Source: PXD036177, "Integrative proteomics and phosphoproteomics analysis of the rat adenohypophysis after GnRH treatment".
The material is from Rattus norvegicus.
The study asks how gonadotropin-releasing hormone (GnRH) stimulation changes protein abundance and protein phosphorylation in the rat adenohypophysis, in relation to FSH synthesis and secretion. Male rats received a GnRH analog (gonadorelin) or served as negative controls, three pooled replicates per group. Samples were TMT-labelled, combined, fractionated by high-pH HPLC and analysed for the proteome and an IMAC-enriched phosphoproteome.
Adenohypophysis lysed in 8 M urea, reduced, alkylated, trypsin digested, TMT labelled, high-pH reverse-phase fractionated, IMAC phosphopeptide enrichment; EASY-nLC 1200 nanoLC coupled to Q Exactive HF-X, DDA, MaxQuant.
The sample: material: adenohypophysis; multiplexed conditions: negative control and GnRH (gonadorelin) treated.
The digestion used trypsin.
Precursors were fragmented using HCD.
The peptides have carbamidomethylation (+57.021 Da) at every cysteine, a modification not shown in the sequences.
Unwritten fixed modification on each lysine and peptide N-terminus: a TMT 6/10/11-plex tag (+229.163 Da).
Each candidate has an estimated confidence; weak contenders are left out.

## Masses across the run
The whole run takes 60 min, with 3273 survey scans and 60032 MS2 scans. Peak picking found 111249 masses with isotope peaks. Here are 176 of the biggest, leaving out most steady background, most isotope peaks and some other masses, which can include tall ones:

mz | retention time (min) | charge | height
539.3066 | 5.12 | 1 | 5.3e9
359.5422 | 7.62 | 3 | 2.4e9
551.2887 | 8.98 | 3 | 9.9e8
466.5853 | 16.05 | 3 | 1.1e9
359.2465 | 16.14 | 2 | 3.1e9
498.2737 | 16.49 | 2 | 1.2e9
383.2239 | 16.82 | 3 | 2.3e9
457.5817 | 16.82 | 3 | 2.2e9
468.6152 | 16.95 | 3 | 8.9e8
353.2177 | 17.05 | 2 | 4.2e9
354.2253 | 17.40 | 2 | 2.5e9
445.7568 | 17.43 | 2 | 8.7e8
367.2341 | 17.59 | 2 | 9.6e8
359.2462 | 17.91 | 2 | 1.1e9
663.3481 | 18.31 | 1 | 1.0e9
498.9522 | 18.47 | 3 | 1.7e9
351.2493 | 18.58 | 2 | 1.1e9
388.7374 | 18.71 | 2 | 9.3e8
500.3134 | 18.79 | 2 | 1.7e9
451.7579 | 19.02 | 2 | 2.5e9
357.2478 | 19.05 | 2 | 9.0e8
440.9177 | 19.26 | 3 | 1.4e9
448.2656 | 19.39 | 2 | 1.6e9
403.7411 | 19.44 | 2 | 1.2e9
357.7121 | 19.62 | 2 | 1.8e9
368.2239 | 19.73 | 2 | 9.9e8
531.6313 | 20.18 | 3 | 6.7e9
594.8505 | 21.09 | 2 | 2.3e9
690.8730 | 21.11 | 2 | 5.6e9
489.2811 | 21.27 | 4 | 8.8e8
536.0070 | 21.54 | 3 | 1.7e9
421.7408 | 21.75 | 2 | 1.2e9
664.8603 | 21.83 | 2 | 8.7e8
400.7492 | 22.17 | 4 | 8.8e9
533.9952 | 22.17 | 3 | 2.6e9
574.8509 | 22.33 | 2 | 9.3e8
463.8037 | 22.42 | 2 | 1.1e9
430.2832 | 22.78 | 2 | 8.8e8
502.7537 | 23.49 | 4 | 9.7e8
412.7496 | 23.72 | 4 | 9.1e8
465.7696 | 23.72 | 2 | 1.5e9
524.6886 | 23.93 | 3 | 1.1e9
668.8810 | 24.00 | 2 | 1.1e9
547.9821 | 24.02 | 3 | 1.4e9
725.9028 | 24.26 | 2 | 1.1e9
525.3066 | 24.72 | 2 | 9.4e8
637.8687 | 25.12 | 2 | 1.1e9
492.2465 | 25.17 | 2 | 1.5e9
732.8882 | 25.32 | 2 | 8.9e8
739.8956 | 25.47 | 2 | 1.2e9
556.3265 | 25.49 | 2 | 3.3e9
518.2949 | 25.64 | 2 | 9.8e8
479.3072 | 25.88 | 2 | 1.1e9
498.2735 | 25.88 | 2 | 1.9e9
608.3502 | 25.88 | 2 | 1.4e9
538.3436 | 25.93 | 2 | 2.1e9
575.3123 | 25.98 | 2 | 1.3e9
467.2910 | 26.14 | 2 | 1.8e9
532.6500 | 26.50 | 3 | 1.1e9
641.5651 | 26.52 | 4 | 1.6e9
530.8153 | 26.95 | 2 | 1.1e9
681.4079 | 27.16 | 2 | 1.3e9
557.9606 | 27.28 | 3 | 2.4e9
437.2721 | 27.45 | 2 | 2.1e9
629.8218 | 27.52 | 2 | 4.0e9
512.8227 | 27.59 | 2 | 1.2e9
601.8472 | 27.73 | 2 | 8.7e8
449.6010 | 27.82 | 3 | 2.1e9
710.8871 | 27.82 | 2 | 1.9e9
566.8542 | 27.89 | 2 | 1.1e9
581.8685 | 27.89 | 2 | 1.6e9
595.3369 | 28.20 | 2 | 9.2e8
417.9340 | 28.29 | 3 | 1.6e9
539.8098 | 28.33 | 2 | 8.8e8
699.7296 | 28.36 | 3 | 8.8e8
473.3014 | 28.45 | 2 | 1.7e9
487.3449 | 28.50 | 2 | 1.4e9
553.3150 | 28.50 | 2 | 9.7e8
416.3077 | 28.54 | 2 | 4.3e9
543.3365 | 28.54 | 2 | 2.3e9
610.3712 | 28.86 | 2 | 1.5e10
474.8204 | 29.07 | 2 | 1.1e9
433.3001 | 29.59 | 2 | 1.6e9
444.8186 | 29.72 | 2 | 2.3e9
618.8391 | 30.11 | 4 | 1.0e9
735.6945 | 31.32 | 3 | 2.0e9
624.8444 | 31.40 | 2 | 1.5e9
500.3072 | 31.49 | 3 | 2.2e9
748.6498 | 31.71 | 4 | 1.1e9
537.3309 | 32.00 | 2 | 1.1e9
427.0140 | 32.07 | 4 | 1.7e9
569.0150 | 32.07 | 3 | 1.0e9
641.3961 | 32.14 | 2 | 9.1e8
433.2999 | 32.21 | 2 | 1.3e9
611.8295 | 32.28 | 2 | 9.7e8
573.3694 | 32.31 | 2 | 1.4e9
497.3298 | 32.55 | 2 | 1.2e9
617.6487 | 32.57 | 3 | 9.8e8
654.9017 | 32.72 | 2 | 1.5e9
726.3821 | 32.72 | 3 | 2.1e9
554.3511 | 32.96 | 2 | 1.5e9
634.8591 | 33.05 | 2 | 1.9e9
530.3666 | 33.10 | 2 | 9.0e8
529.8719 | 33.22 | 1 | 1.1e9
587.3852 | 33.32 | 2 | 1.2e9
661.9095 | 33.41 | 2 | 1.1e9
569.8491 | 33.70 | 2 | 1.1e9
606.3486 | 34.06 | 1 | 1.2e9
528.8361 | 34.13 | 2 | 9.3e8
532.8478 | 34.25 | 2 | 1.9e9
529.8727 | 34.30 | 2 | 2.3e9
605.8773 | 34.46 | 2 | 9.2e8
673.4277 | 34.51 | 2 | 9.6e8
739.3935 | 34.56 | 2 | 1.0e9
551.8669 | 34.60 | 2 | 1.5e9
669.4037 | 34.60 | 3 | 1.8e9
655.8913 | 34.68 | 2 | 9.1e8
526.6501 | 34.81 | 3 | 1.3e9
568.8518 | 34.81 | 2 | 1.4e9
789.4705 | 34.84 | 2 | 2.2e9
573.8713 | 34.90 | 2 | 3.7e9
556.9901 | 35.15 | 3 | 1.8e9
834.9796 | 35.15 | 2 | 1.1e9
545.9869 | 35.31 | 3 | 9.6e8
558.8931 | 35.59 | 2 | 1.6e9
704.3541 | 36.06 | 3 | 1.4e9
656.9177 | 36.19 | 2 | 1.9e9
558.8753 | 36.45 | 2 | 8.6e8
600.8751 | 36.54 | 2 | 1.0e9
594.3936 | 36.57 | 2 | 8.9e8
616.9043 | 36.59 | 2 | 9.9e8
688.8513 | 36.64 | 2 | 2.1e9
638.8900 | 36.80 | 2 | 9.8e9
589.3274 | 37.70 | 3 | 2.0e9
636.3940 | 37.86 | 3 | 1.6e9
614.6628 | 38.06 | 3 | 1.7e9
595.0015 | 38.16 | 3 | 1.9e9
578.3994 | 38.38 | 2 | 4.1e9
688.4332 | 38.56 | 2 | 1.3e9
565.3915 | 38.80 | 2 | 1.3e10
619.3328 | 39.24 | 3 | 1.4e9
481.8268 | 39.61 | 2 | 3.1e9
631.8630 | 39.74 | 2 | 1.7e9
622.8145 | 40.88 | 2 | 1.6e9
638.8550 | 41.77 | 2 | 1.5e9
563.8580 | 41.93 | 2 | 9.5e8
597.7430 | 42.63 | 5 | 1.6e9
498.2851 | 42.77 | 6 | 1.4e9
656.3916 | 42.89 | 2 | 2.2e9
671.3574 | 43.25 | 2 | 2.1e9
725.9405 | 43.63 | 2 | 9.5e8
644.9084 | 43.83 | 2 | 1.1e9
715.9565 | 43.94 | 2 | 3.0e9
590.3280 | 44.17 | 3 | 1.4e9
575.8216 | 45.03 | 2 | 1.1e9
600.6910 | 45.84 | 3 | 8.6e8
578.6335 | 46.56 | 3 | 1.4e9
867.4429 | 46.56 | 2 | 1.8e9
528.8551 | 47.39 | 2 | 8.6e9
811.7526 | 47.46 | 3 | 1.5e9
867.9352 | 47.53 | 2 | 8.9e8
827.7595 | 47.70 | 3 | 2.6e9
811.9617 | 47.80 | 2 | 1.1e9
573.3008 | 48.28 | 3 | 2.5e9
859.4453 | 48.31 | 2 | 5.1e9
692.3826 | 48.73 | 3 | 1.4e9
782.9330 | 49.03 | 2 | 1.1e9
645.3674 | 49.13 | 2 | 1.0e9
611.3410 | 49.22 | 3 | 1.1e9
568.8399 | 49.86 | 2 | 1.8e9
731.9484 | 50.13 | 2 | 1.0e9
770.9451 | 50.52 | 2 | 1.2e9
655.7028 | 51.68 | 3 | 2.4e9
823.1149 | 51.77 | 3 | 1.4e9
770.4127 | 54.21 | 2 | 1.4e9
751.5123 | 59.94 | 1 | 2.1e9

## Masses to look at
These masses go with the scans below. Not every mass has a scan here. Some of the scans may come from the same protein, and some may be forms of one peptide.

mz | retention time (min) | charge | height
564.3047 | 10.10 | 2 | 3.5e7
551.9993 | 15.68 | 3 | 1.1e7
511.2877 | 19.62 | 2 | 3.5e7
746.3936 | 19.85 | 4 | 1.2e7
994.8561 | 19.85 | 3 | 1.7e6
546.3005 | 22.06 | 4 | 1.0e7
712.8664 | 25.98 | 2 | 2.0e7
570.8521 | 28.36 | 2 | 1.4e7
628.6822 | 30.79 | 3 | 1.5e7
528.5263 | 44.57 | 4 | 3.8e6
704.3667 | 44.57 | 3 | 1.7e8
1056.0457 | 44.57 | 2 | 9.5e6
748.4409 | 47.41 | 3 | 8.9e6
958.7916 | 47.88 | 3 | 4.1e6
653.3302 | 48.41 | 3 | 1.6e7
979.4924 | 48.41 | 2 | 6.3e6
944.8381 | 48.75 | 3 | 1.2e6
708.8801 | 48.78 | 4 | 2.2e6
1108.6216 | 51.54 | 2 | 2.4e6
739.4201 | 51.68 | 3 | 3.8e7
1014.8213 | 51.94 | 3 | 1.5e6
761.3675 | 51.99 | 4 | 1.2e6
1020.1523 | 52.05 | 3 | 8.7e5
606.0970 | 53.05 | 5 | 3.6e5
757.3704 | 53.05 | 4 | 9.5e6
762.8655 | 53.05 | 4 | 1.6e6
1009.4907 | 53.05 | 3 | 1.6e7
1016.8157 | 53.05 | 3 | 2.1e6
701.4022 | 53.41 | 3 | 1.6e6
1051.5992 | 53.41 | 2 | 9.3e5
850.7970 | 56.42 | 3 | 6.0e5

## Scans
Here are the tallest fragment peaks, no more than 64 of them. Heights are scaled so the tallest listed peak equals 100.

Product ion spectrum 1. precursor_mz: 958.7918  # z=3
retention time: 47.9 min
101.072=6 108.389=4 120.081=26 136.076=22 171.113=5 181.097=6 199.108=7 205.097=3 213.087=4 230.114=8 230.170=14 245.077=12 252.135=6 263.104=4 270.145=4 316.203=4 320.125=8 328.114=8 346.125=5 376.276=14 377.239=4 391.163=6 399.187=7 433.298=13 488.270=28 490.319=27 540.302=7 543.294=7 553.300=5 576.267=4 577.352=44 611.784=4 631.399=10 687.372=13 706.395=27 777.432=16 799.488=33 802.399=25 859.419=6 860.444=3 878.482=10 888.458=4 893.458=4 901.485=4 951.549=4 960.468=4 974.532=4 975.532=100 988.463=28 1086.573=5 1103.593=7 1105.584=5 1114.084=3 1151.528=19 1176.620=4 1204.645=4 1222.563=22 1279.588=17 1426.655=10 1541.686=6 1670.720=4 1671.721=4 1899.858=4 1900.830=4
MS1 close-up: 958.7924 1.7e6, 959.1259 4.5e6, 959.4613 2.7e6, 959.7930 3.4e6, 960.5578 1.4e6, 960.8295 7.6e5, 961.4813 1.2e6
Explained peaks: immonium Q (101.07) | immonium F (120.08) | immonium Y (136.08) | int PT-CO (171.11) | int PT-H2O (181.10) | int PT (199.11) | int GF (205.10) | int TQ (230.11) | intact tag (230.17) | int DE (245.08) | int PTA-H2O (252.14) | int FN[+0.9840] (263.10) | int PTA (270.15) | int FN[+0.9840]G (320.13) | int DET-H2O (328.11) | int DET (346.13) | y1 (376.28) | b1 (377.24) | int AGFD (391.16) | int PTAE (399.19) | y2 (433.30) | y8 2+ (488.27) | y3 (490.32) | b2 (540.30) | y9-H2O 2+ (543.29) | y4 (577.35) | b3 (687.37) | y5 (706.40) | y6 (777.43) | b4 (802.40) | b5 (859.42) | y7 (878.48) | a6 (960.47) | y8 (975.53) | b6 (988.46) | y9-NH3 (1086.57) | y9 (1103.59) | b7 (1151.53) | y10 (1204.65) | b8 (1222.56) | b9 (1279.59) | b10 (1426.66) | b11 (1541.69) | b12 (1670.72) | b12 iso1 (1671.72)
Suggested sequence: FYFN[+0.9840]GEYAGFDETQPTAESGGK
P(correct): 99%
Lower-ranked matches: none
Source protein: Phosphoserine phosphatase (Psph, Q5M819)

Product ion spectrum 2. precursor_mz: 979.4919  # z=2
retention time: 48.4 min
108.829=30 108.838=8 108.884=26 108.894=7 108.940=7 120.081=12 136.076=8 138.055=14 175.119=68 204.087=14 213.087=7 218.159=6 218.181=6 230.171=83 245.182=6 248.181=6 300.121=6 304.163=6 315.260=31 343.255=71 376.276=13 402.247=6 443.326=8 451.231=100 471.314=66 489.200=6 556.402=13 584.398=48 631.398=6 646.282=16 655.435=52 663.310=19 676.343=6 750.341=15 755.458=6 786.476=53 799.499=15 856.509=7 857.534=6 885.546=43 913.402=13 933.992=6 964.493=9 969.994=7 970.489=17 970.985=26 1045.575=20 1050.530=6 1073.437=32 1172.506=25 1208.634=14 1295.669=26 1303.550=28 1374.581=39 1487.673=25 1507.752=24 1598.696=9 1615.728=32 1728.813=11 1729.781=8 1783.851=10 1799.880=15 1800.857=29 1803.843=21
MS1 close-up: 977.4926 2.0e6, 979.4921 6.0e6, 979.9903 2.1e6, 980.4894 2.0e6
Explained peaks: immonium F (120.08) | immonium Y (136.08) | y1 (175.12) | int PD (213.09) | intact tag (230.17) | int SPD (300.12) | y2 (304.16) | a1 (315.26) | b1 (343.26) | y3 (451.23) | b2 (471.31) | int PDFE (489.20) | a3 (556.40) | b3 (584.40) | y5-NH3 (646.28) | b4 (655.44) | y5 (663.31) | y6 (750.34) | b5 (786.48) | b6 (885.55) | y7 (913.40) | prec-H2O 2+ (970.49) | prec-NH3 2+ (970.99) | b7 (1045.58) | y8 (1073.44) | y9 (1172.51) | b8 (1208.63) | b9 (1295.67) | y10 (1303.55) | y11 (1374.58) | y12 (1487.67) | b11 (1507.75) | y13-NH3 (1598.70) | y13 (1615.73) | b13 (1783.85)
Suggested sequence: LQLAMVCYSPDFER
P(correct): 99%
Lower-ranked matches: none
Source protein: Glutathione S-transferase Mu 2 (Gstm2, P08010)

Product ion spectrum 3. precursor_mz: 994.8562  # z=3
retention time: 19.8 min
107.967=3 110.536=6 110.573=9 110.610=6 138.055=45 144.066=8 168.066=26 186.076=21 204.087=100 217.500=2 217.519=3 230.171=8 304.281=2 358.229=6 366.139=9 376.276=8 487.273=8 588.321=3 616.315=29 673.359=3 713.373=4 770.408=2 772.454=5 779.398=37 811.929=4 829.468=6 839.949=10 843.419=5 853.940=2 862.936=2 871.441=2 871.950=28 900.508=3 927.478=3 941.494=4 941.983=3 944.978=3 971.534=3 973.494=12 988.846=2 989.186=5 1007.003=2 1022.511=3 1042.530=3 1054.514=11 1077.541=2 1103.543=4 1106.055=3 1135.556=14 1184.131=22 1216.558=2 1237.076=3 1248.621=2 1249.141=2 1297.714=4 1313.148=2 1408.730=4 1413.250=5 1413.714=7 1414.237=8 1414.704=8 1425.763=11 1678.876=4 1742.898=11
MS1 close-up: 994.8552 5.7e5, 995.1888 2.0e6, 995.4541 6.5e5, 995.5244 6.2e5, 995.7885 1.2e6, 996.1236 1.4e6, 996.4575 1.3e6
Explained peaks: intact tag (230.17) | b1 (358.23) | y1 (376.28) | b2 (487.27) | a3 (588.32) | b3 (616.32) | b10 2+ (673.36) | b4 (713.37) | y5 (772.45) | b12 2+ (779.40) | y6 (829.47) | b13 2+ (843.42) | y7 (900.51) | b15 2+ (927.48) | y8 (971.53) | prec-H2O 3+ (988.85) | prec-NH3 3+ (989.19) | b19 2+ (1077.54) | b20 2+ (1106.06) | y22 2+ (1184.13) | y23 2+ (1248.62) | y12 (1297.71) | y24 2+ (1313.15) | y13-NH3 (1408.73) | y13 (1425.76)
Suggested sequence: QEEPPPGPQRPDQPASAAAGPGNQK
P(correct): 99%
Lower-ranked matches: none
Source protein: RCG51149 (Trir, A6IY38)

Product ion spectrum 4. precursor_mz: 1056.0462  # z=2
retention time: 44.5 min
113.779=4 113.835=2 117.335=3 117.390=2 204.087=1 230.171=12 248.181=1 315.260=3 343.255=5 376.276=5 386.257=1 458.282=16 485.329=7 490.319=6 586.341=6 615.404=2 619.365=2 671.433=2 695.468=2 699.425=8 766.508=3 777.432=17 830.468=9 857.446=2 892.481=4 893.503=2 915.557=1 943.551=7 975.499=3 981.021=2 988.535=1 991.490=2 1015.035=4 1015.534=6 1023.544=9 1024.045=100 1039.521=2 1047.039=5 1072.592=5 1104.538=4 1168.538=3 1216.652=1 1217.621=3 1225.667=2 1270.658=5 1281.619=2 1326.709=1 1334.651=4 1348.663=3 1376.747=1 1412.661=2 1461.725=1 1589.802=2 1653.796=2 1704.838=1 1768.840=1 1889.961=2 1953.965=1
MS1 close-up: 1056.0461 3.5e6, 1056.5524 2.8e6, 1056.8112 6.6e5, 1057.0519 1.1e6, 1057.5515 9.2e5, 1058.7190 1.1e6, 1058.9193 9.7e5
Explained peaks: intact tag (230.17) | a1 (315.26) | b1 (343.26) | y1 (376.28) | b2 (458.28) | y2 (490.32) | b3 (586.34) | y3 (619.37) | a4 (671.43) | b4 (699.43) | y5 (777.43) | b5 (830.47) | a6 (915.56) | b6 (943.55) | y7-CH4SO (975.50) | prec-CH4SO 2+ (1024.05) | prec-H2O 2+ (1047.04) | b7 (1072.59) | y8-CH4SO (1104.54) | y8 (1168.54) | y9-CH4SO (1217.62) | b9-CH4SO (1270.66) | y9 (1281.62) | b9 (1334.65) | y10-CH4SO (1348.66) | y10 (1412.66) | y12-CH4SO (1589.80) | y12 (1653.80) | y13-CH4SO (1704.84) | y13 (1768.84)
Suggested sequence: IDQLMIEM[+15.9949]DGTENK
P(correct): 99%
Lower-ranked matches: none
Source protein: Alpha-enolase (Eno1, P04764)

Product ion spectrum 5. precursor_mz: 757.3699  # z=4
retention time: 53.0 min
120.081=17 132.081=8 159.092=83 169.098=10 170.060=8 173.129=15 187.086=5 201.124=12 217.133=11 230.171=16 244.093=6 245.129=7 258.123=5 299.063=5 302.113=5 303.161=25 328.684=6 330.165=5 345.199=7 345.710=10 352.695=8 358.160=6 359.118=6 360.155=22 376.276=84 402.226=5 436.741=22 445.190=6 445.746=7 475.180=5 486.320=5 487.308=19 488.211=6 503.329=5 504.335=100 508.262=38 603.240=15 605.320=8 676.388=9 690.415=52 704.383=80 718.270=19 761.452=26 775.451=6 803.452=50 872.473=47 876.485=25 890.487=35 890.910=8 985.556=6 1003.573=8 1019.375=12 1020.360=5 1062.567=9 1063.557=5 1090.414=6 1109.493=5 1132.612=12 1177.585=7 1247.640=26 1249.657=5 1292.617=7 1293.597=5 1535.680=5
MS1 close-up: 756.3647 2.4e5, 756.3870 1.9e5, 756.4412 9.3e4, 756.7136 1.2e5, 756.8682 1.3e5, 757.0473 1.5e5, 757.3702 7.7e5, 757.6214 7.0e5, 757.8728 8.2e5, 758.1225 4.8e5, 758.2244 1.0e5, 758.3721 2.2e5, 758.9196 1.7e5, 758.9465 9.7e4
Explained peaks: immonium F (120.08) | immonium W (159.09) | int SI-CO (173.13) | int SI (201.12) | int PF-CO (217.13) | intact tag (230.17) | int DQ (244.09) | int PF (245.13) | int AW (258.12) | int DW (302.11) | int SIE (330.17) | b1 (345.20) | y3 2+ (345.71) | int IED (358.16) | int DQD (359.12) | int DPF (360.16) | y1 (376.28) | int SIED (445.19) | y2-NH3 (487.31) | y2 (504.34) | b2 (508.26) | int PFDQD (603.24) | b3 (605.32) | a4 (676.39) | y3 (690.42) | b4 (704.38) | int PFDQDD (718.27) | y4 (761.45) | b5 (803.45) | b6-H2O (872.47) | y5 (876.49) | b6 (890.49) | b7-H2O (985.56) | b7 (1003.57) | y6 (1062.57) | b8 (1132.61) | y7 (1177.59) | b9 (1247.64) | y8 (1292.62) | y10 (1535.68)
Suggested sequence: DYPVVSIEDPFDQDDWDAWQK
P(correct): 99%
Lower-ranked matches: none
Source protein: Alpha-enolase (Eno1, P04764)

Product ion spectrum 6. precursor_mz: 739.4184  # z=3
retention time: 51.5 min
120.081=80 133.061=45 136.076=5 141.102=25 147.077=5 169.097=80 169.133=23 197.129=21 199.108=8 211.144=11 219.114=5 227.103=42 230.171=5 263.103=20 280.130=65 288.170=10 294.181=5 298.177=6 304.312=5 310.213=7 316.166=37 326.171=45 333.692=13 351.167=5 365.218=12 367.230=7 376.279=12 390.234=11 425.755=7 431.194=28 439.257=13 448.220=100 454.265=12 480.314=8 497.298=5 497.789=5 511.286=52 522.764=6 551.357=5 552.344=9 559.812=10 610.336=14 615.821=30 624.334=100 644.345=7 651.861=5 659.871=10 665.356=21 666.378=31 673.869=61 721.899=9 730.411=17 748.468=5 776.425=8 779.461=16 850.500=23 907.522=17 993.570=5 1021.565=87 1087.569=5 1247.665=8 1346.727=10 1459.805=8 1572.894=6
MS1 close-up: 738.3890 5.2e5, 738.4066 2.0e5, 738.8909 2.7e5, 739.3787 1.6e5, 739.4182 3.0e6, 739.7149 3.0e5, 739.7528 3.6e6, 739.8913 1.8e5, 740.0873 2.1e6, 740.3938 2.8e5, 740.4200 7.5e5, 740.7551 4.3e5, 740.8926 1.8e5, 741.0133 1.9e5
Explained peaks: immonium F (120.08) | y1 (133.06) | int PA-CO (141.10) | int PA (169.10) | int PV-CO (169.13) | int PV (197.13) | int PE-CO (199.11) | int LP (211.14) | int AF (219.11) | int PE (227.10) | intact tag (230.17) | y2-NH3 (263.10) | y2 (280.13) | int PVP (294.18) | int LPV (310.21) | int PAF (316.17) | int PEV (326.17) | b4 2+ (333.69) | y3 (351.17) | int PVPA (365.22) | b1 (367.23) | b5 2+ (390.23) | b6 2+ (425.76) | y4-NH3 (431.19) | int PEVI (439.26) | y4 (448.22) | b7 2+ (454.27) | b2 (480.31) | b8 2+ (511.29) | b3 (551.36) | int PEVIL (552.34) | b9 2+ (559.81) | b10-NH3 2+ (615.82) | b10 2+ (624.33) | y6 (644.35) | b11-NH3 2+ (665.36) | b4 (666.38) | b11 2+ (673.87) | b12-NH3 2+ (721.90) | b12 2+ (730.41) | b5 (779.46) | b6 (850.50) | b7 (907.52) | a8 (993.57) | b8 (1021.57) | b10 (1247.67) | b11 (1346.73) | b12 (1459.81) | b13 (1572.89)
Suggested sequence: HIADLAGNPEVILPVPAFN
P(correct): 99%
Lower-ranked matches: none
Source protein: Alpha-enolase (Eno1, P04764)

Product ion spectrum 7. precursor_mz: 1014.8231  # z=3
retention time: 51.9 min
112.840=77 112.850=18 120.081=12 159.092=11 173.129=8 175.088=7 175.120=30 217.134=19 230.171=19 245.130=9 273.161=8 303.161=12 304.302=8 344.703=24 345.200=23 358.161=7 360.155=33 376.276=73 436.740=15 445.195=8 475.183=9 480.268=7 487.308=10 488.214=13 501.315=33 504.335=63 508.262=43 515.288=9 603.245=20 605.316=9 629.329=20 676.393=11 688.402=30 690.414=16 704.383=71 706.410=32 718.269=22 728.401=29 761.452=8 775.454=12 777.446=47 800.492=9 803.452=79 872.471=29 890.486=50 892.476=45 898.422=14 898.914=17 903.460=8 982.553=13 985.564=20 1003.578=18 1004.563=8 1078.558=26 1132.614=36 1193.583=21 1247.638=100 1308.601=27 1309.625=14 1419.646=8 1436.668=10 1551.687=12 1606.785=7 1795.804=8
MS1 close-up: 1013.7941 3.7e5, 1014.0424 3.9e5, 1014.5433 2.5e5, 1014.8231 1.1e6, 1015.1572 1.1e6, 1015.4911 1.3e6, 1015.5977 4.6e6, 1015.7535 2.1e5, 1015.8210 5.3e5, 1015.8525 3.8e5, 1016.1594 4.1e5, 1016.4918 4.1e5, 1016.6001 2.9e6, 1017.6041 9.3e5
Relative to scan 5, this peptide measures about 16.00 Da heavier. The peaks in common include scan 5's b4, b5, b6, b7, b8, b9, y1 and y2. Moved by the same mass: that scan's y3 to 706.41, y4 to 777.45, y5 to 892.48, y6 to 1078.56, y7 to 1193.58.
Explained peaks: immonium F (120.08) | immonium W (159.09) | int PF-CO (217.13) | intact tag (230.17) | int PF (245.13) | b1 (345.20) | int IED (358.16) | int DPF (360.16) | y1 (376.28) | int SIED (445.20) | int DPFD (475.18) | a2 (480.27) | y2-NH3 (487.31) | int PFDQ (488.21) | y2 (504.34) | b2 (508.26) | int PFDQD (603.25) | b3 (605.32) | a4 (676.39) | y3-H2O (688.40) | b4 (704.38) | y3 (706.41) | int PFDQDD (718.27) | a5 (775.45) | y4 (777.45) | b5 (803.45) | b6-H2O (872.47) | b6 (890.49) | y5 (892.48) | y12 2+ (898.42) | b7-H2O (985.56) | b7 (1003.58) | y6 (1078.56) | b8 (1132.61) | y7 (1193.58) | b9 (1247.64) | y8 (1308.60) | y9-NH3 (1419.65) | y9 (1436.67) | y10 (1551.69) | b12 (1606.79) | y12 (1795.80)
Suggested sequence: DYPVVSIEDPFDQDDWDAW[+15.9949]QK
P(correct): 75%
Lower-ranked matches: none
Source protein: Alpha-enolase (Eno1, P04764), if the peptide is right

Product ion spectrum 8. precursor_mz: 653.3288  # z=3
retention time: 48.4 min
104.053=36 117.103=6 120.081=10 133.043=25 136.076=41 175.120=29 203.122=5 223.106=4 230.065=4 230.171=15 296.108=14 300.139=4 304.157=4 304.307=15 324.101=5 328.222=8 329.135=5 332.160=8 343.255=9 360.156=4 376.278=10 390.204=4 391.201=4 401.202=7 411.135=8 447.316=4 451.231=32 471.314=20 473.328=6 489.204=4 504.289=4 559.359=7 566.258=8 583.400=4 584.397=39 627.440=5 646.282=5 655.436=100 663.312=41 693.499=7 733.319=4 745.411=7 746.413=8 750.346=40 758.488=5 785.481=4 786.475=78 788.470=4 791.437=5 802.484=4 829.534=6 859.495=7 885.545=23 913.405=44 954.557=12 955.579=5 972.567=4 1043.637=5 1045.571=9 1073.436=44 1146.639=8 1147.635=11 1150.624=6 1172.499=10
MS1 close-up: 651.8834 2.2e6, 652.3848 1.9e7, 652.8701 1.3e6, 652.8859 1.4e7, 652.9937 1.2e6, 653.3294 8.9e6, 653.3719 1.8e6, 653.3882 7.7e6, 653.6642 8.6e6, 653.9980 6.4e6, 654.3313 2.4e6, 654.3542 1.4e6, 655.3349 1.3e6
The same neutral mass as scan 2, at another charge and at about the same time. Recurring here: scan 2's b7, y1, y3, y5, y6, y7, y8 and y9.
Explained peaks: immonium M (104.05) | immonium F (120.08) | immonium C(cam) (133.04) | immonium Y (136.08) | y1 (175.12) | intact tag (230.17) | int CY-CO (296.11) | int CY (324.10) | y5 2+ (332.16) | b1 (343.26) | int PDF (360.16) | int CYS (411.14) | y3 (451.23) | b2 (471.31) | y4 (566.26) | b3 (584.40) | a4 (627.44) | y5-NH3 (646.28) | b4 (655.44) | y5 (663.31) | y6-NH3 (733.32) | y6 (750.35) | b5 (786.48) | b6 (885.55) | y7 (913.41) | b7 (1045.57) | y8 (1073.44) | y9 (1172.50)
Suggested sequence: LQLAMVCYSPDFER
P(correct): 99%
Lower-ranked matches: none
Source protein: Glutathione S-transferase Mu 2 (Gstm2, P08010)

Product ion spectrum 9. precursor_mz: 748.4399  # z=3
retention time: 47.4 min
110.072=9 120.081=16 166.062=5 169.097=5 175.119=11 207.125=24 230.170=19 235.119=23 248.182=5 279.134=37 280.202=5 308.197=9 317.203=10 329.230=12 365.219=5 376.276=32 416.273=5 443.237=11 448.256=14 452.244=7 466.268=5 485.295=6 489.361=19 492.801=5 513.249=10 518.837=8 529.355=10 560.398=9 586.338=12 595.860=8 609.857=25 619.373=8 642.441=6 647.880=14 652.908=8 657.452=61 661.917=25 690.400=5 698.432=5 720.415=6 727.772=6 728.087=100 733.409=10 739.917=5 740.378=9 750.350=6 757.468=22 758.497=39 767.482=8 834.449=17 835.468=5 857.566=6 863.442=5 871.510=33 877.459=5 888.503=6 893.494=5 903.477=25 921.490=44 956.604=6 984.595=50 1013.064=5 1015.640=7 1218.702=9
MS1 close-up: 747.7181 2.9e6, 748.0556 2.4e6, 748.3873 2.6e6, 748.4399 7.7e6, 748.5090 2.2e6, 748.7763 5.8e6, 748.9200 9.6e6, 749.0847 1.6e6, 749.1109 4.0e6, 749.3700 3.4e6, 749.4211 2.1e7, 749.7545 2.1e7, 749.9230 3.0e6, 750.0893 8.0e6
Explained peaks: immonium F (120.08) | int PA (169.10) | intact tag (230.17) | int PPI (308.20) | b1 (317.20) | y4 2+ (329.23) | int PPIG (365.22) | y1 (376.28) | int PPIGT (466.27) | b3 (485.30) | y2 (489.36) | y3 (560.40) | b4 (586.34) | y11-H2O 2+ (652.91) | y4 (657.45) | y11 2+ (661.92) | b5 (733.41) | y5 (758.50) | b6 (834.45) | y6 (857.57) | y15-NH3 2+ (871.51) | a7 (893.49) | b7-H2O (903.48) | b7 (921.49) | y8 (1015.64)
Suggested sequence: SPATFTSPPIGTVTPALK
P(correct): 99%
Lower-ranked matches: none
Source protein: Polymerase delta-interacting protein 3 (Poldip3, A6HT83)

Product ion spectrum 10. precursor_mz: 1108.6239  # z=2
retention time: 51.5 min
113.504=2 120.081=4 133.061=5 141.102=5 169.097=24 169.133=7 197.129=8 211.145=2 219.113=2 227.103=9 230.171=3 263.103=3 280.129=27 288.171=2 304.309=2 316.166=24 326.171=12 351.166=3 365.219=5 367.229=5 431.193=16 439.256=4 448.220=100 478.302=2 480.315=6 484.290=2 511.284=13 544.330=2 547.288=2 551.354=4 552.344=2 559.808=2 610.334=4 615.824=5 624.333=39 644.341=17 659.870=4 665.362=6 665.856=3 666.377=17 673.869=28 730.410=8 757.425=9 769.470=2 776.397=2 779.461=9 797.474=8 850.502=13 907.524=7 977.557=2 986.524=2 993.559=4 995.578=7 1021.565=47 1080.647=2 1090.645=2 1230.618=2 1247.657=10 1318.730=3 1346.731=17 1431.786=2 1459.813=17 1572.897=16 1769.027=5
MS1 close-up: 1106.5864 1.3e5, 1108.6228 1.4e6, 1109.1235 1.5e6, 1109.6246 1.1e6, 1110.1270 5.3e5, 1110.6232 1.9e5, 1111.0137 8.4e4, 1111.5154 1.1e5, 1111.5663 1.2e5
Same neutral mass as scan 6, in a different charge state and at about the same time. Recurring here: scan 6's b12, b12 2+, b13, y1, y2, y3, y4 and y6.
Explained peaks: immonium F (120.08) | y1 (133.06) | int PA-CO (141.10) | int PA (169.10) | int PV-CO (169.13) | int PV (197.13) | int LP (211.15) | int AF (219.11) | int PE (227.10) | intact tag (230.17) | y2-NH3 (263.10) | y2 (280.13) | int PAF (316.17) | int PEV (326.17) | y3 (351.17) | int PVPA (365.22) | b1 (367.23) | y4-NH3 (431.19) | int PEVI (439.26) | y4 (448.22) | b2 (480.32) | y5 (547.29) | b3 (551.35) | int PEVIL (552.34) | b9 2+ (559.81) | b10-NH3 2+ (615.82) | b10 2+ (624.33) | y6 (644.34) | b4 (666.38) | b11 2+ (673.87) | b12 2+ (730.41) | y7 (757.43) | b5 (779.46) | b6 (850.50) | b7 (907.52) | b8 (1021.57) | b10 (1247.66) | a11 (1318.73) | b11 (1346.73) | b12 (1459.81) | b13 (1572.90) | b15 (1769.03)
Suggested sequence: HIADLAGNPEVILPVPAFN
P(correct): 99%
Lower-ranked matches: none
Source protein: Alpha-enolase (Eno1, P04764)

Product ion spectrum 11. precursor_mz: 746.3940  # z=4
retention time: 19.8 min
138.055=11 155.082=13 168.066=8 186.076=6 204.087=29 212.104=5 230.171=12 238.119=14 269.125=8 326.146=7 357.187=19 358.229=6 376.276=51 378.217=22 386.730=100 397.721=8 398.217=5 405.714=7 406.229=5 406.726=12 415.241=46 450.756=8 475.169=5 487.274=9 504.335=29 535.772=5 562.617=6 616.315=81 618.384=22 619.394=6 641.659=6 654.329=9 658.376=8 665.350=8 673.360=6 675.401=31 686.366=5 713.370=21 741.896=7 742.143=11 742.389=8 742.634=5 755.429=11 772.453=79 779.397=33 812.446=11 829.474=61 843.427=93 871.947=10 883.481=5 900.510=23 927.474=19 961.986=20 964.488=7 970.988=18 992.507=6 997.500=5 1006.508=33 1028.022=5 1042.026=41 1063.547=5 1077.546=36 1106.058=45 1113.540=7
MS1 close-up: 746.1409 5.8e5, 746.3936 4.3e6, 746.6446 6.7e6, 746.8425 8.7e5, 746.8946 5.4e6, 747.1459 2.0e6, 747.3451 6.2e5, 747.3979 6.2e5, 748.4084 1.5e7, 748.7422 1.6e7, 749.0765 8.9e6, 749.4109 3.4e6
Same neutral mass as scan 3, in a different charge state and at about the same time. The peaks in common include that scan's b13 2+, b15 2+, b19 2+, b20 2+, y1, y5, y6 and y7.
Explained peaks: int PG (155.08) | int GPG (212.10) | intact tag (230.17) | int PGN (269.13) | int GPGN (326.15) | b1 (358.23) | y1 (376.28) | y5-NH3 2+ (378.22) | y5 2+ (386.73) | y6-NH3 2+ (406.73) | y6 2+ (415.24) | y7 2+ (450.76) | b2 (487.27) | y2 (504.34) | b3 (616.32) | y3 (618.38) | y4-NH3 (658.38) | b10 2+ (673.36) | y4 (675.40) | b4 (713.37) | prec-H2O 4+ (741.90) | prec-NH3 4+ (742.14) | prec-NH3 4+ iso1 (742.39) | prec-NH3 4+ iso2 (742.63) | y5-NH3 (755.43) | y5 (772.45) | b12 2+ (779.40) | y6-NH3 (812.45) | y6 (829.47) | b13 2+ (843.43) | y7-NH3 (883.48) | y7 (900.51) | b15 2+ (927.47) | b16-H2O 2+ (961.99) | b7 (964.49) | b16 2+ (970.99) | b17-H2O 2+ (997.50) | b17 2+ (1006.51) | b18 2+ (1042.03) | b19 2+ (1077.55) | b20 2+ (1106.06)
Suggested sequence: QEEPPPGPQRPDQPASAAAGPGNQK
P(correct): 99%
Lower-ranked matches: none
Source protein: RCG51149 (Trir, A6IY38)

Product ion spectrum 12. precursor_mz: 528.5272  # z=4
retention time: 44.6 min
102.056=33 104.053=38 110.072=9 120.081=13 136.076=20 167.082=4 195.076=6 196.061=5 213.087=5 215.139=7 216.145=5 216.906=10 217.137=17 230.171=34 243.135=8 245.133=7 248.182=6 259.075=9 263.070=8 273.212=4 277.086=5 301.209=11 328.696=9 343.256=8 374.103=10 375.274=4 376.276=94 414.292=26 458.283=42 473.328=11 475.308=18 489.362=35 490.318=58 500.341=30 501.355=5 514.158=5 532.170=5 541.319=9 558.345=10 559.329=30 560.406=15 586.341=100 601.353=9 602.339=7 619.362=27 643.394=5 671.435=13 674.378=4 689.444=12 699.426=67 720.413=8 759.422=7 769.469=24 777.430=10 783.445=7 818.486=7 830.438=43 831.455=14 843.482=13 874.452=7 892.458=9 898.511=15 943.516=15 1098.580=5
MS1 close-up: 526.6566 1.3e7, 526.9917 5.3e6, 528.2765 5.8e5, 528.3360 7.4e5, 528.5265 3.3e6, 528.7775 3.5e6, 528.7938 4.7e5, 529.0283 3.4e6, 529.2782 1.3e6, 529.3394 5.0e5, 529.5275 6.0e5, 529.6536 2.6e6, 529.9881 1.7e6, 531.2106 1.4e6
The same neutral mass as scan 4, at another charge and at about the same time. A modification may sit on another residue here, which would move the fragments between the two sites. Recurring here: that scan's b1, b2, b3, b4, y1, y2, y3 and y5.
Explained peaks: immonium E (102.06) | immonium M (104.05) | int IE-CO (215.14) | intact tag (230.17) | int IE (243.14) | b1 (343.26) | y1 (376.28) | b2 (458.28) | y2 (490.32) | a3 (558.35) | b3 (586.34) | y3-H2O (601.35) | y3-NH3 (602.34) | y3 (619.36) | a4 (671.44) | b4 (699.43) | y4 (720.41) | y5-H2O (759.42) | y5 (777.43) | y6-H2O (874.45) | y6 (892.46)
Suggested sequence: IDQLM[+15.9949]IEMDGTENK
P(correct): 65%
Lower-ranked matches: IDQLMIEM[+15.9949]DGTENK (30%)
The doubt is over which residue is modified.
Source protein: Alpha-enolase (Eno1, P04764)

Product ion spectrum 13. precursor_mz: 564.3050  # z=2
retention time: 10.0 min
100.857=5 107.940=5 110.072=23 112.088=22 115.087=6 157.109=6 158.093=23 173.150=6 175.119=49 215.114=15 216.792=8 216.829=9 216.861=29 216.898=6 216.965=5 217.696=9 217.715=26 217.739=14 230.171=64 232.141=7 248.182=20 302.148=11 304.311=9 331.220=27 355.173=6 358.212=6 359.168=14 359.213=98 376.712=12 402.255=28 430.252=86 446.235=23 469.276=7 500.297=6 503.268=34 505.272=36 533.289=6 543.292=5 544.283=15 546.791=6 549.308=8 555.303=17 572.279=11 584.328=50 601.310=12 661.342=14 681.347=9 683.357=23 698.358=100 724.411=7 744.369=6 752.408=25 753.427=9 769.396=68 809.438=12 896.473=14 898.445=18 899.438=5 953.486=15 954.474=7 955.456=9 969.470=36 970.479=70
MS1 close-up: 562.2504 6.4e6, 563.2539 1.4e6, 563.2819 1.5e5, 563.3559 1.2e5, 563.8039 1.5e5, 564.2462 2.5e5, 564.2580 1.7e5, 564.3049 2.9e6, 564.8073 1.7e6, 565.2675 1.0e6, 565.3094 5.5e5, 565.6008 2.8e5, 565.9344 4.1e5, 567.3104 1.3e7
Explained peaks: immonium R-NH3 (112.09) | y1-H2O (157.11) | y1-NH3 (158.09) | y1 (175.12) | y2-NH3 (215.11) | intact tag (230.17) | y2 (232.14) | y3-NH3 (302.15) | a1 (331.22) | y4-NH3 (359.17) | b1 (359.21) | a2 (402.26) | b2 (430.25) | y6 (544.28) | prec-H2O 2+ (555.30) | b4 (584.33) | y7 (601.31) | y8 (698.36) | b6 (752.41) | y9 (769.40) | b7 (809.44) | b8 (896.47) | b9 (953.49)
Suggested sequence: EAPGPAGSGR
P(correct): 99%
Lower-ranked matches: none
Source protein: RCG51149 (Trir, A6IY38)

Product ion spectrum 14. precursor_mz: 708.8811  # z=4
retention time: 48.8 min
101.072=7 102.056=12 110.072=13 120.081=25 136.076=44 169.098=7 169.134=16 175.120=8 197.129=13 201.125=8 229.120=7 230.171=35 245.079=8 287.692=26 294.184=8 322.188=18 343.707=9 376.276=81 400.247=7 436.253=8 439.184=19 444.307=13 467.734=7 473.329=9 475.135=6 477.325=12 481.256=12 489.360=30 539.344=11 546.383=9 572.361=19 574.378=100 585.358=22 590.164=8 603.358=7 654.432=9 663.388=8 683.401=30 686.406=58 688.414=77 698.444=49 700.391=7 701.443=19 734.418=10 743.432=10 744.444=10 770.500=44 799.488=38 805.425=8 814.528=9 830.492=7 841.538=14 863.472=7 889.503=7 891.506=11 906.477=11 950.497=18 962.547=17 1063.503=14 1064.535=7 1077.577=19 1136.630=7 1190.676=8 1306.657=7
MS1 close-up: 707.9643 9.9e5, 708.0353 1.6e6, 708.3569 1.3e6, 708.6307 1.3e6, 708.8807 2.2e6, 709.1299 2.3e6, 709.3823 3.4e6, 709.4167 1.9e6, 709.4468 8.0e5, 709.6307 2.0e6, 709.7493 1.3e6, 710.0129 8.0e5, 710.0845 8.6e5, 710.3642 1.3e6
Explained peaks: immonium Q (101.07) | immonium E (102.06) | immonium Y (136.08) | int AP (169.10) | int PV-CO (169.13) | int PV (197.13) | int DL-CO (201.13) | int DL (229.12) | intact tag (230.17) | int DE (245.08) | y3 2+ (287.69) | int PVP (294.18) | y1 (376.28) | b2 (444.31) | int DEDD (475.14) | y2 (477.33) | b3 (572.36) | y3 (574.38) | b4 (686.41) | y5 (770.50) | b5 (799.49) | y6 (841.54) | b6 (962.55) | b7 (1077.58) | b8 (1190.68)
Suggested sequence: TIQNLYDLDEDDDIVAPVPTK
P(correct): 99%
Lower-ranked matches: none
Source protein: Polymerase delta-interacting protein 3 (Poldip3, A6HT83)

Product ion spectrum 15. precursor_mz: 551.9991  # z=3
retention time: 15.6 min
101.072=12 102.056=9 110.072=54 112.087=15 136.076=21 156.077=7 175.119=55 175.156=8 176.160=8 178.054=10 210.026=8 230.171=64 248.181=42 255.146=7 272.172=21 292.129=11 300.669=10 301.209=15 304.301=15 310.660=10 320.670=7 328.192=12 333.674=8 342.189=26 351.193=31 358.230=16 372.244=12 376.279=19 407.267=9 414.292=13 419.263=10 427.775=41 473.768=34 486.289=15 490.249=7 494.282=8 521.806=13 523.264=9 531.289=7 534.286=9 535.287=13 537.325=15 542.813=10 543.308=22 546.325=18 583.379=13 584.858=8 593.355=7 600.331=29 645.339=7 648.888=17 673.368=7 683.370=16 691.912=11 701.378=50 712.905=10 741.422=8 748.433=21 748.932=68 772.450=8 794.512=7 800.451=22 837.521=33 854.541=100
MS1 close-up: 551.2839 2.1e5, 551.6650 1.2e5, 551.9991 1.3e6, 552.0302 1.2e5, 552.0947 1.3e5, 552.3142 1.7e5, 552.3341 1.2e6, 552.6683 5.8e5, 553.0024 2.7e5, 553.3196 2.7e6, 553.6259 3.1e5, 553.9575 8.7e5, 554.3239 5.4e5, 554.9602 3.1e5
Explained peaks: immonium Q (101.07) | immonium R-NH3 (112.09) | y1 (175.12) | intact tag (230.17) | y2-NH3 (255.15) | y2 (272.17) | b1 (358.23) | y5-NH3 2+ (419.26) | y5 2+ (427.78) | b2 (486.29) | prec-NH3 3+ (546.33) | int PQK (583.38) | y8 2+ (584.86) | b3 (600.33) | y9 2+ (648.89) | b4-H2O (683.37) | b8 2+ (691.91) | b4 (701.38) | a5 (772.45) | b5 (800.45) | y5-NH3 (837.52) | y5 (854.54)
Suggested sequence: QQNTVPQKPR
P(correct): 99%
Lower-ranked matches: none
Source protein: Polymerase delta-interacting protein 3 (Poldip3, A6HT83)

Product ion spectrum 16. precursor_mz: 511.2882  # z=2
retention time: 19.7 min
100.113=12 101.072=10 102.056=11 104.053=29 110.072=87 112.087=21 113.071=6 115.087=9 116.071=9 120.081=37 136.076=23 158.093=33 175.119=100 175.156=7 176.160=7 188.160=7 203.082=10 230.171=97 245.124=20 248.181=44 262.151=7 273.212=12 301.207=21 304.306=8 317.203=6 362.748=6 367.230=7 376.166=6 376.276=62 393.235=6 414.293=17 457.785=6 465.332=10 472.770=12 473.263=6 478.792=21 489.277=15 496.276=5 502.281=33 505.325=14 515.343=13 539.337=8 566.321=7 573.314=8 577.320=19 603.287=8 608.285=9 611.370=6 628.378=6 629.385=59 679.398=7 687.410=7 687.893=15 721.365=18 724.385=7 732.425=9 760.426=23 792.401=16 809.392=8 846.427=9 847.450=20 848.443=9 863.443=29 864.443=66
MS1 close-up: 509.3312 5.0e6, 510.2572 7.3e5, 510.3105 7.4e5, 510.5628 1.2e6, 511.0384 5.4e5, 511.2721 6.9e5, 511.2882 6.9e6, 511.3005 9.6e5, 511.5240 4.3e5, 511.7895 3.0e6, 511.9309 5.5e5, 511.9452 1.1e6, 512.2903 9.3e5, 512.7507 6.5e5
Explained peaks: immonium M (104.05) | immonium R-NH3 (112.09) | y1-NH3 (158.09) | y1 (175.12) | intact tag (230.17) | y2-NH3 (245.12) | y2 (262.15) | a1 (273.21) | b1 (301.21) | y3-NH3 (376.17) | b2 (414.29) | prec-H2O 2+ (502.28) | b3 (515.34) | y5 (608.29) | b4-H2O (611.37) | b4 (629.39) | y6 (721.37) | a5 (732.43) | b5 (760.43) | b6 (847.45)
Suggested sequence: ALTNMSR
P(correct): 99%
Lower-ranked matches: none
Source protein: Polymerase delta-interacting protein 3 (Poldip3, A6HT83)

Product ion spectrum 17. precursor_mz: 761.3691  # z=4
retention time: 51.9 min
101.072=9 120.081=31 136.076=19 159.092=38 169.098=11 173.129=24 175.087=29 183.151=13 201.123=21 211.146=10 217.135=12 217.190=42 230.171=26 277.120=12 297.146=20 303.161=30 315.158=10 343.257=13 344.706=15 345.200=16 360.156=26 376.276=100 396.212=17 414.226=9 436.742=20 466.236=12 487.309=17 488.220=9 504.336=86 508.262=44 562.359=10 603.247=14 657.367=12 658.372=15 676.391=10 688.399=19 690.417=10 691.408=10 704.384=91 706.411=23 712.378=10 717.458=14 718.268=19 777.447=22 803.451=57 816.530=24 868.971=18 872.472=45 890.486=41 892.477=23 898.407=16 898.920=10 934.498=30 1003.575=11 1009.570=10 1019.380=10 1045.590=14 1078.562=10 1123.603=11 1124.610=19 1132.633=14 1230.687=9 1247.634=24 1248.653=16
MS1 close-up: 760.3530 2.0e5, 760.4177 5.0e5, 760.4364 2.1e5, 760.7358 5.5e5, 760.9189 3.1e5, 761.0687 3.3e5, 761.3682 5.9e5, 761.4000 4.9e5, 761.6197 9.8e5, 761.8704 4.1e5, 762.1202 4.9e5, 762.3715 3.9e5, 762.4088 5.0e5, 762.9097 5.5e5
Against scan 5, this peptide measures about 16.00 Da heavier. Shared peaks include that scan's b2, b4, b5, b6, b7, b9, y1 and y2. Shifted by that mass: that scan's y3 to 706.41, y4 to 777.45, y5 to 892.48, y6 to 1078.56.
Explained peaks: immonium Q (101.07) | immonium F (120.08) | immonium Y (136.08) | immonium W (159.09) | int SI-CO (173.13) | int SI (201.12) | intact tag (230.17) | b1 (345.20) | int DPF (360.16) | y1 (376.28) | y2-NH3 (487.31) | y2 (504.34) | b2 (508.26) | int PFDQD (603.25) | a4 (676.39) | y3-H2O (688.40) | b4 (704.38) | y3 (706.41) | int PFDQDD (718.27) | y4 (777.45) | b5 (803.45) | b6-H2O (872.47) | b6 (890.49) | y5 (892.48) | y12 2+ (898.41) | b7 (1003.58) | y6 (1078.56) | b9 (1247.63)
Suggested sequence: DYPVVSIEDPFDQDDWDAW[+15.9949]QK
P(correct): 75%
Lower-ranked matches: none
Source protein: Alpha-enolase (Eno1, P04764), if the peptide is right

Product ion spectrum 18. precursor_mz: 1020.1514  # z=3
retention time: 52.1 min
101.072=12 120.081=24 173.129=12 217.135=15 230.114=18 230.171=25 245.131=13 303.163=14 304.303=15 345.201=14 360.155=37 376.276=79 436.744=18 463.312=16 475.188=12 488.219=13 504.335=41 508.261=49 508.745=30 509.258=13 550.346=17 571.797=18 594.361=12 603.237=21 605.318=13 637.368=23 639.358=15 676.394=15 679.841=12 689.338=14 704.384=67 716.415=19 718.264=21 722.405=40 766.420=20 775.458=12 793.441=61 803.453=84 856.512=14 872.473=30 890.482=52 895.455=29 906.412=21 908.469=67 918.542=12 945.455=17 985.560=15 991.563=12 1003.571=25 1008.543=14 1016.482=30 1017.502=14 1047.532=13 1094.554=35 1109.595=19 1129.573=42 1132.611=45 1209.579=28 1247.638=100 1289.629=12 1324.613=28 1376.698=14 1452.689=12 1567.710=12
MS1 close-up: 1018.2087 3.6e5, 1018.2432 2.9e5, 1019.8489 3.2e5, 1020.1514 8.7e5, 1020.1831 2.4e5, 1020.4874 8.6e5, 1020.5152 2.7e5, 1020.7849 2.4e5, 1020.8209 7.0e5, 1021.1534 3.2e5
Compared with scan 5, the neutral mass is about 31.98 Da heavier. The peaks in common include scan 5's b4, b5, b6, b7, b8, b9, y1 and y2. Moved by the same mass: that scan's y3 to 722.41, y4 to 793.44, y5 to 908.47, y6 to 1094.55, y7 to 1209.58.
Explained peaks: immonium Q (101.07) | immonium F (120.08) | int PF-CO (217.14) | intact tag (230.17) | int PF (245.13) | b1 (345.20) | int DPF (360.16) | y1 (376.28) | int PFDQ (488.22) | y2 (504.34) | b2 (508.26) | b3 (605.32) | b4 (704.38) | y3 (722.41) | a5 (775.46) | y4 (793.44) | b5 (803.45) | b6-H2O (872.47) | b6 (890.48) | y12 2+ (906.41) | y5 (908.47) | b7-H2O (985.56) | b7 (1003.57) | y6 (1094.55) | b8 (1132.61) | y7 (1209.58) | b9 (1247.64) | y8 (1324.61)
Suggested sequence: DYPVVSIEDPFDQDDWDAW[+31.9898]QK
P(correct): 90%
Lower-ranked matches: none
Source protein: Alpha-enolase (Eno1, P04764)

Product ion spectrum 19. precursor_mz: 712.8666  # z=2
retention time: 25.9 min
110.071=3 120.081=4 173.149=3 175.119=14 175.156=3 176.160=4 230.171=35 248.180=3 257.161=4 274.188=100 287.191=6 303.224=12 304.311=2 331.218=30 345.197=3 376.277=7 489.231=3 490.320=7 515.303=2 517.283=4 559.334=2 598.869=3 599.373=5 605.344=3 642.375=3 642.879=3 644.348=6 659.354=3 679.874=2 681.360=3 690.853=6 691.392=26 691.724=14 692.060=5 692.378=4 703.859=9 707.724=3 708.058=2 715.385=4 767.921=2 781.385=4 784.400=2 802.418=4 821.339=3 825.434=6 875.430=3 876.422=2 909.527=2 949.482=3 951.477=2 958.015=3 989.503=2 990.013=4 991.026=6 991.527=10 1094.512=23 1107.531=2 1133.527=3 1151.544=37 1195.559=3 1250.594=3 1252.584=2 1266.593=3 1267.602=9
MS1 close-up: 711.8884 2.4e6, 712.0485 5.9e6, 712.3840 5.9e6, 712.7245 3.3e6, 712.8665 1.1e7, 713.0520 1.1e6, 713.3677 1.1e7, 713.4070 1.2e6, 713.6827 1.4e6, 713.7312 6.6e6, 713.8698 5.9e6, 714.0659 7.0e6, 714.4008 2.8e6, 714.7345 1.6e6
Explained peaks: immonium F (120.08) | y1 (175.12) | intact tag (230.17) | y2-NH3 (257.16) | y2 (274.19) | a1 (303.22) | b1 (331.22) | b3 (515.30) | b4 (644.35) | prec-H2O 2+ (703.86) | b5 (715.39) | y7 (781.39) | b6-H2O (784.40) | b6 (802.42) | b7 (949.48) | y10 (1094.51) | b9-H2O (1133.53) | b9 (1151.54)
Suggested sequence: TPSEASFSDVR
P(correct): 99%
Lower-ranked matches: none
Source protein: Conserved oligomeric Golgi complex subunit 3 (Cog3, A0ABK0LEZ8)

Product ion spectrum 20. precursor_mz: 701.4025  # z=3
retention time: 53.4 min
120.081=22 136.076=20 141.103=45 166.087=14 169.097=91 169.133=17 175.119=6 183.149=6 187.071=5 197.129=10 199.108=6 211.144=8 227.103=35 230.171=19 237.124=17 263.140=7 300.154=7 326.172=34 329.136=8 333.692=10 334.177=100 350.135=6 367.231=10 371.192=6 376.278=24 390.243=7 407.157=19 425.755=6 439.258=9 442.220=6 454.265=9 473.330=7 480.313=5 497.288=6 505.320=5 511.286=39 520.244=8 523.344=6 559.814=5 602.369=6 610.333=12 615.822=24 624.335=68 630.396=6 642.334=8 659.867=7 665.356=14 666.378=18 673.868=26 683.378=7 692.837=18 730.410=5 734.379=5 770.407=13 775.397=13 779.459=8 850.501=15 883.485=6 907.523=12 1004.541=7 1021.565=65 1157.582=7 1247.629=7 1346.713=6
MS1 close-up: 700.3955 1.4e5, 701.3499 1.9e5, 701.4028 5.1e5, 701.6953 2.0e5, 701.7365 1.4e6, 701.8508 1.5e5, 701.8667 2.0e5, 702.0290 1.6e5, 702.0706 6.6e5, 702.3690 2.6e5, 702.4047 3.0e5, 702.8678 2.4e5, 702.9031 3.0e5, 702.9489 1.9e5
Compared with scan 10, this peptide measures about 114.05 Da lighter. Shared peaks include that scan's b5, b6, b7, b8, b9 2+, b10 2+, b11 2+ and b12 2+. Moved by the same mass: scan 10's y2 to 166.09 (y1 here), y3 to 237.12 (y2 here), y4 to 334.18 (y3 here).
Explained peaks: immonium F (120.08) | int PA-CO (141.10) | y1 (166.09) | int PA (169.10) | int PV-CO (169.13) | int LP-CO (183.15) | int AD (187.07) | int PV (197.13) | int PE-CO (199.11) | int LP (211.14) | int PE (227.10) | intact tag (230.17) | y2 (237.12) | int IAD (300.15) | int PEV (326.17) | b4 2+ (333.69) | y3 (334.18) | b1 (367.23) | int ADLA (371.19) | b6 2+ (425.76) | int PEVI (439.26) | b7 2+ (454.27) | b2 (480.31) | b8 2+ (511.29) | b9 2+ (559.81) | b10-NH3 2+ (615.82) | b10 2+ (624.34) | b11-NH3 2+ (665.36) | b4 (666.38) | b11 2+ (673.87) | b12 2+ (730.41) | b5 (779.46) | b6 (850.50) | b7 (907.52) | b8-NH3 (1004.54) | b8 (1021.57)
Suggested sequence: HIADLAGNPEVILPVPAF
P(correct): 99%
Lower-ranked matches: none
Source protein: Alpha-enolase (Eno1, P04764)

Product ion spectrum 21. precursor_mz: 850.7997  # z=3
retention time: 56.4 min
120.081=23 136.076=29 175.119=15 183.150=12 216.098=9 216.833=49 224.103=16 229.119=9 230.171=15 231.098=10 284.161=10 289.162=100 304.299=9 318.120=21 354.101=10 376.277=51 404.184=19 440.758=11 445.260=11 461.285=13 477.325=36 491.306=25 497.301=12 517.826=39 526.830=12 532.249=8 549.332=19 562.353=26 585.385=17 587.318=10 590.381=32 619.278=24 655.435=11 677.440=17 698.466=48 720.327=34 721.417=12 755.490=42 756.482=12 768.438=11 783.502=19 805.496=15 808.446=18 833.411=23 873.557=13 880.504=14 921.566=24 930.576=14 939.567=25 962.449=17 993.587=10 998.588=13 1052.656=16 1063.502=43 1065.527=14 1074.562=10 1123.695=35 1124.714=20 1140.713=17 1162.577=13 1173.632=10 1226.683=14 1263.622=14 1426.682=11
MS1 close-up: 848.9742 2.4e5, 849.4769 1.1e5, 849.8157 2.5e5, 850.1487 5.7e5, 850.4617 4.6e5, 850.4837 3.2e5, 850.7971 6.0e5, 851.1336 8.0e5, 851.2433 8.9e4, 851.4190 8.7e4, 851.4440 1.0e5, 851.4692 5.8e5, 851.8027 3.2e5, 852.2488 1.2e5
Explained peaks: immonium Y (136.08) | y1 (175.12) | int SQ (216.10) | intact tag (230.17) | int TE (231.10) | y2 (289.16) | y3 (404.18) | y4 (532.25) | b3 (585.39) | y5 (619.28) | b4 (698.47) | y6 (720.33) | b5 (755.49) | y7 (833.41) | b7-H2O (921.57) | b7 (939.57) | y8 (962.45) | b8 (1052.66) | y9 (1063.50) | b9 (1123.70) | y10 (1162.58) | y11 (1263.62) | y12 (1426.68)
Suggested sequence: ELLLGPSIAYTVTELTSQN[+0.9840]NR picked at isotope +1
P(correct): 85%
Lower-ranked matches: none
Source protein: Conserved oligomeric Golgi complex subunit 3 (Cog3, A0ABK0LEZ8)

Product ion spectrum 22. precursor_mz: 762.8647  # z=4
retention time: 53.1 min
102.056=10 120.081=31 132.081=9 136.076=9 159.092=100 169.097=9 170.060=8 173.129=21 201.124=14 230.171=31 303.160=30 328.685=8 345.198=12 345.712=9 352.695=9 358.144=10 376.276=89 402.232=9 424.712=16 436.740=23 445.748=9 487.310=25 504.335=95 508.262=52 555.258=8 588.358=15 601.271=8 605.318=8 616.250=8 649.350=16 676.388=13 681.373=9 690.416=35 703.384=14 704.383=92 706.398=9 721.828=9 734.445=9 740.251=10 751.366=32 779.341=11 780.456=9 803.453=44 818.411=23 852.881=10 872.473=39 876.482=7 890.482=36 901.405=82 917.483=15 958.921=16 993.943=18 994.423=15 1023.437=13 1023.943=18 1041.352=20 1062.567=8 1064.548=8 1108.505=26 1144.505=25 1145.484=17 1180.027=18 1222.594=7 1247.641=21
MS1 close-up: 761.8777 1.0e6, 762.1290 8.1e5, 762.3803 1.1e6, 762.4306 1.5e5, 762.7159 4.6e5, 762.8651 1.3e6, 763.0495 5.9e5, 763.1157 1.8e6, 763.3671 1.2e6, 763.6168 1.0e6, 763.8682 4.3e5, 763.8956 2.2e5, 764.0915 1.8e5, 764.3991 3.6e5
Relative to scan 5, the neutral mass is about 21.98 Da heavier. The peaks in common include scan 5's b6, b9, y1, y2, y3, y3 2+, y5 and y6.
Explained peaks: immonium E (102.06) | immonium F (120.08) | immonium Y (136.08) | immonium W (159.09) | int SI-CO (173.13) | int SI (201.12) | intact tag (230.17) | b1 (345.20) | y3 2+ (345.71) | y1 (376.28) | y2-NH3 (487.31) | y2 (504.34) | b2 (508.26) | b3 (605.32) | a4 (676.39) | y3 (690.42) | b4 (704.38) | y9 2+ (721.83) | int PFDQD[+21.9819]D (740.25) | y10 2+ (779.34) | b5 (803.45) | y11 2+ (852.88) | b6-H2O (872.47) | y5 (876.48) | b6 (890.48) | y12 2+ (901.41) | y13 2+ (958.92) | y14 2+ (1023.44) | y14 2+ iso1 (1023.94) | y6 (1062.57) | b9 (1247.64)
Suggested sequence: DYPVVSIEDPFDQDDWDAWQK + a sodium ion in place of a proton (+21.982 Da) (site open)
P(correct): 90%
Lower-ranked matches: none
Source protein: Alpha-enolase (Eno1, P04764)

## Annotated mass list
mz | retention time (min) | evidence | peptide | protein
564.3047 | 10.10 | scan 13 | EAPGPAGSGR | Trir
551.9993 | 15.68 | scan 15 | QQNTVPQKPR | Poldip3
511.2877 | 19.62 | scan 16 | ALTNMSR | Poldip3
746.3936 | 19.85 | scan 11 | QEEPPPGPQRPDQPASAAAGPGNQK | Trir
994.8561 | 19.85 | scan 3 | QEEPPPGPQRPDQPASAAAGPGNQK | Trir
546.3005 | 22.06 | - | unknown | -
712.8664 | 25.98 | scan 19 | TPSEASFSDVR | Cog3
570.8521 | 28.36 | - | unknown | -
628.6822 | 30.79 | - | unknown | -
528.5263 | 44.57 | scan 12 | IDQLM[+15.9949]IEMDGTENK (site uncertain) | Eno1
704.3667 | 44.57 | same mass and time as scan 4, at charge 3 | IDQLMIEM[+15.9949]DGTENK | Eno1
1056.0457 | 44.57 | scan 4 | IDQLMIEM[+15.9949]DGTENK | Eno1
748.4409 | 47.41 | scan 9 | SPATFTSPPIGTVTPALK | Poldip3
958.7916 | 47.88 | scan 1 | FYFN[+0.9840]GEYAGFDETQPTAESGGK | Psph
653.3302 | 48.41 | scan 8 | LQLAMVCYSPDFER | Gstm2
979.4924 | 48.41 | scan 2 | LQLAMVCYSPDFER | Gstm2
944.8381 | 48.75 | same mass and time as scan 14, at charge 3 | TIQNLYDLDEDDDIVAPVPTK | Poldip3
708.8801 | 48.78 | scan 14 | TIQNLYDLDEDDDIVAPVPTK | Poldip3
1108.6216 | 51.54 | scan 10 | HIADLAGNPEVILPVPAFN | Eno1
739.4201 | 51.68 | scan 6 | HIADLAGNPEVILPVPAFN | Eno1
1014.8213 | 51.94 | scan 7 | DYPVVSIEDPFDQDDWDAW[+15.9949]QK (uncertain) | Eno1, if the peptide is right
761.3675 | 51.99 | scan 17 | DYPVVSIEDPFDQDDWDAW[+15.9949]QK (uncertain) | Eno1, if the peptide is right
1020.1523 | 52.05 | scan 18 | DYPVVSIEDPFDQDDWDAW[+31.9898]QK | Eno1
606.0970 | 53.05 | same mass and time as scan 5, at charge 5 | DYPVVSIEDPFDQDDWDAWQK | Eno1
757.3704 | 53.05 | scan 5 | DYPVVSIEDPFDQDDWDAWQK | Eno1
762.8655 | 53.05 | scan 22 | DYPVVSIEDPFDQDDWDAWQK plus a sodium ion in place of a proton (+21.982 Da), site not determined | Eno1
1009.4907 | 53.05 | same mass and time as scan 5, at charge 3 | DYPVVSIEDPFDQDDWDAWQK | Eno1
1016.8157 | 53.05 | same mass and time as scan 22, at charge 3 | DYPVVSIEDPFDQDDWDAWQK plus a sodium ion in place of a proton (+21.982 Da), site not determined | Eno1
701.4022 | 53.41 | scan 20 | HIADLAGNPEVILPVPAF | Eno1
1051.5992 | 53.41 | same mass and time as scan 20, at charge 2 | HIADLAGNPEVILPVPAF | Eno1
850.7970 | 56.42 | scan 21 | ELLLGPSIAYTVTELTSQN[+0.9840]NR picked at isotope +1 | Cog3

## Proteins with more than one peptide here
- Scans 3, 11 and 13: 2 peptides of RCG51149 (Trir, A6IY38). These scans cover residues 14-23 and 77-101 of its 173 residues.
- Scans 4, 5, 6, 10, 12, 18, 20 and 22: 4 peptides of Alpha-enolase (Eno1, P04764). These scans cover residues 90-103, 133-151 and 286-306 of its 434 residues. Scans 7 and 17 may belong here too.
- Scans 9, 14, 15 and 16: 4 peptides of Polymerase delta-interacting protein 3 (Poldip3, A6HT83). These scans cover residues 103-112, 127-144, 148-168 and 220-226 of its 391 residues.
- Scans 19 and 21: 2 peptides of Conserved oligomeric Golgi complex subunit 3 (Cog3, A0ABK0LEZ8). These scans cover residues 406-426 and 575-585 of its 887 residues.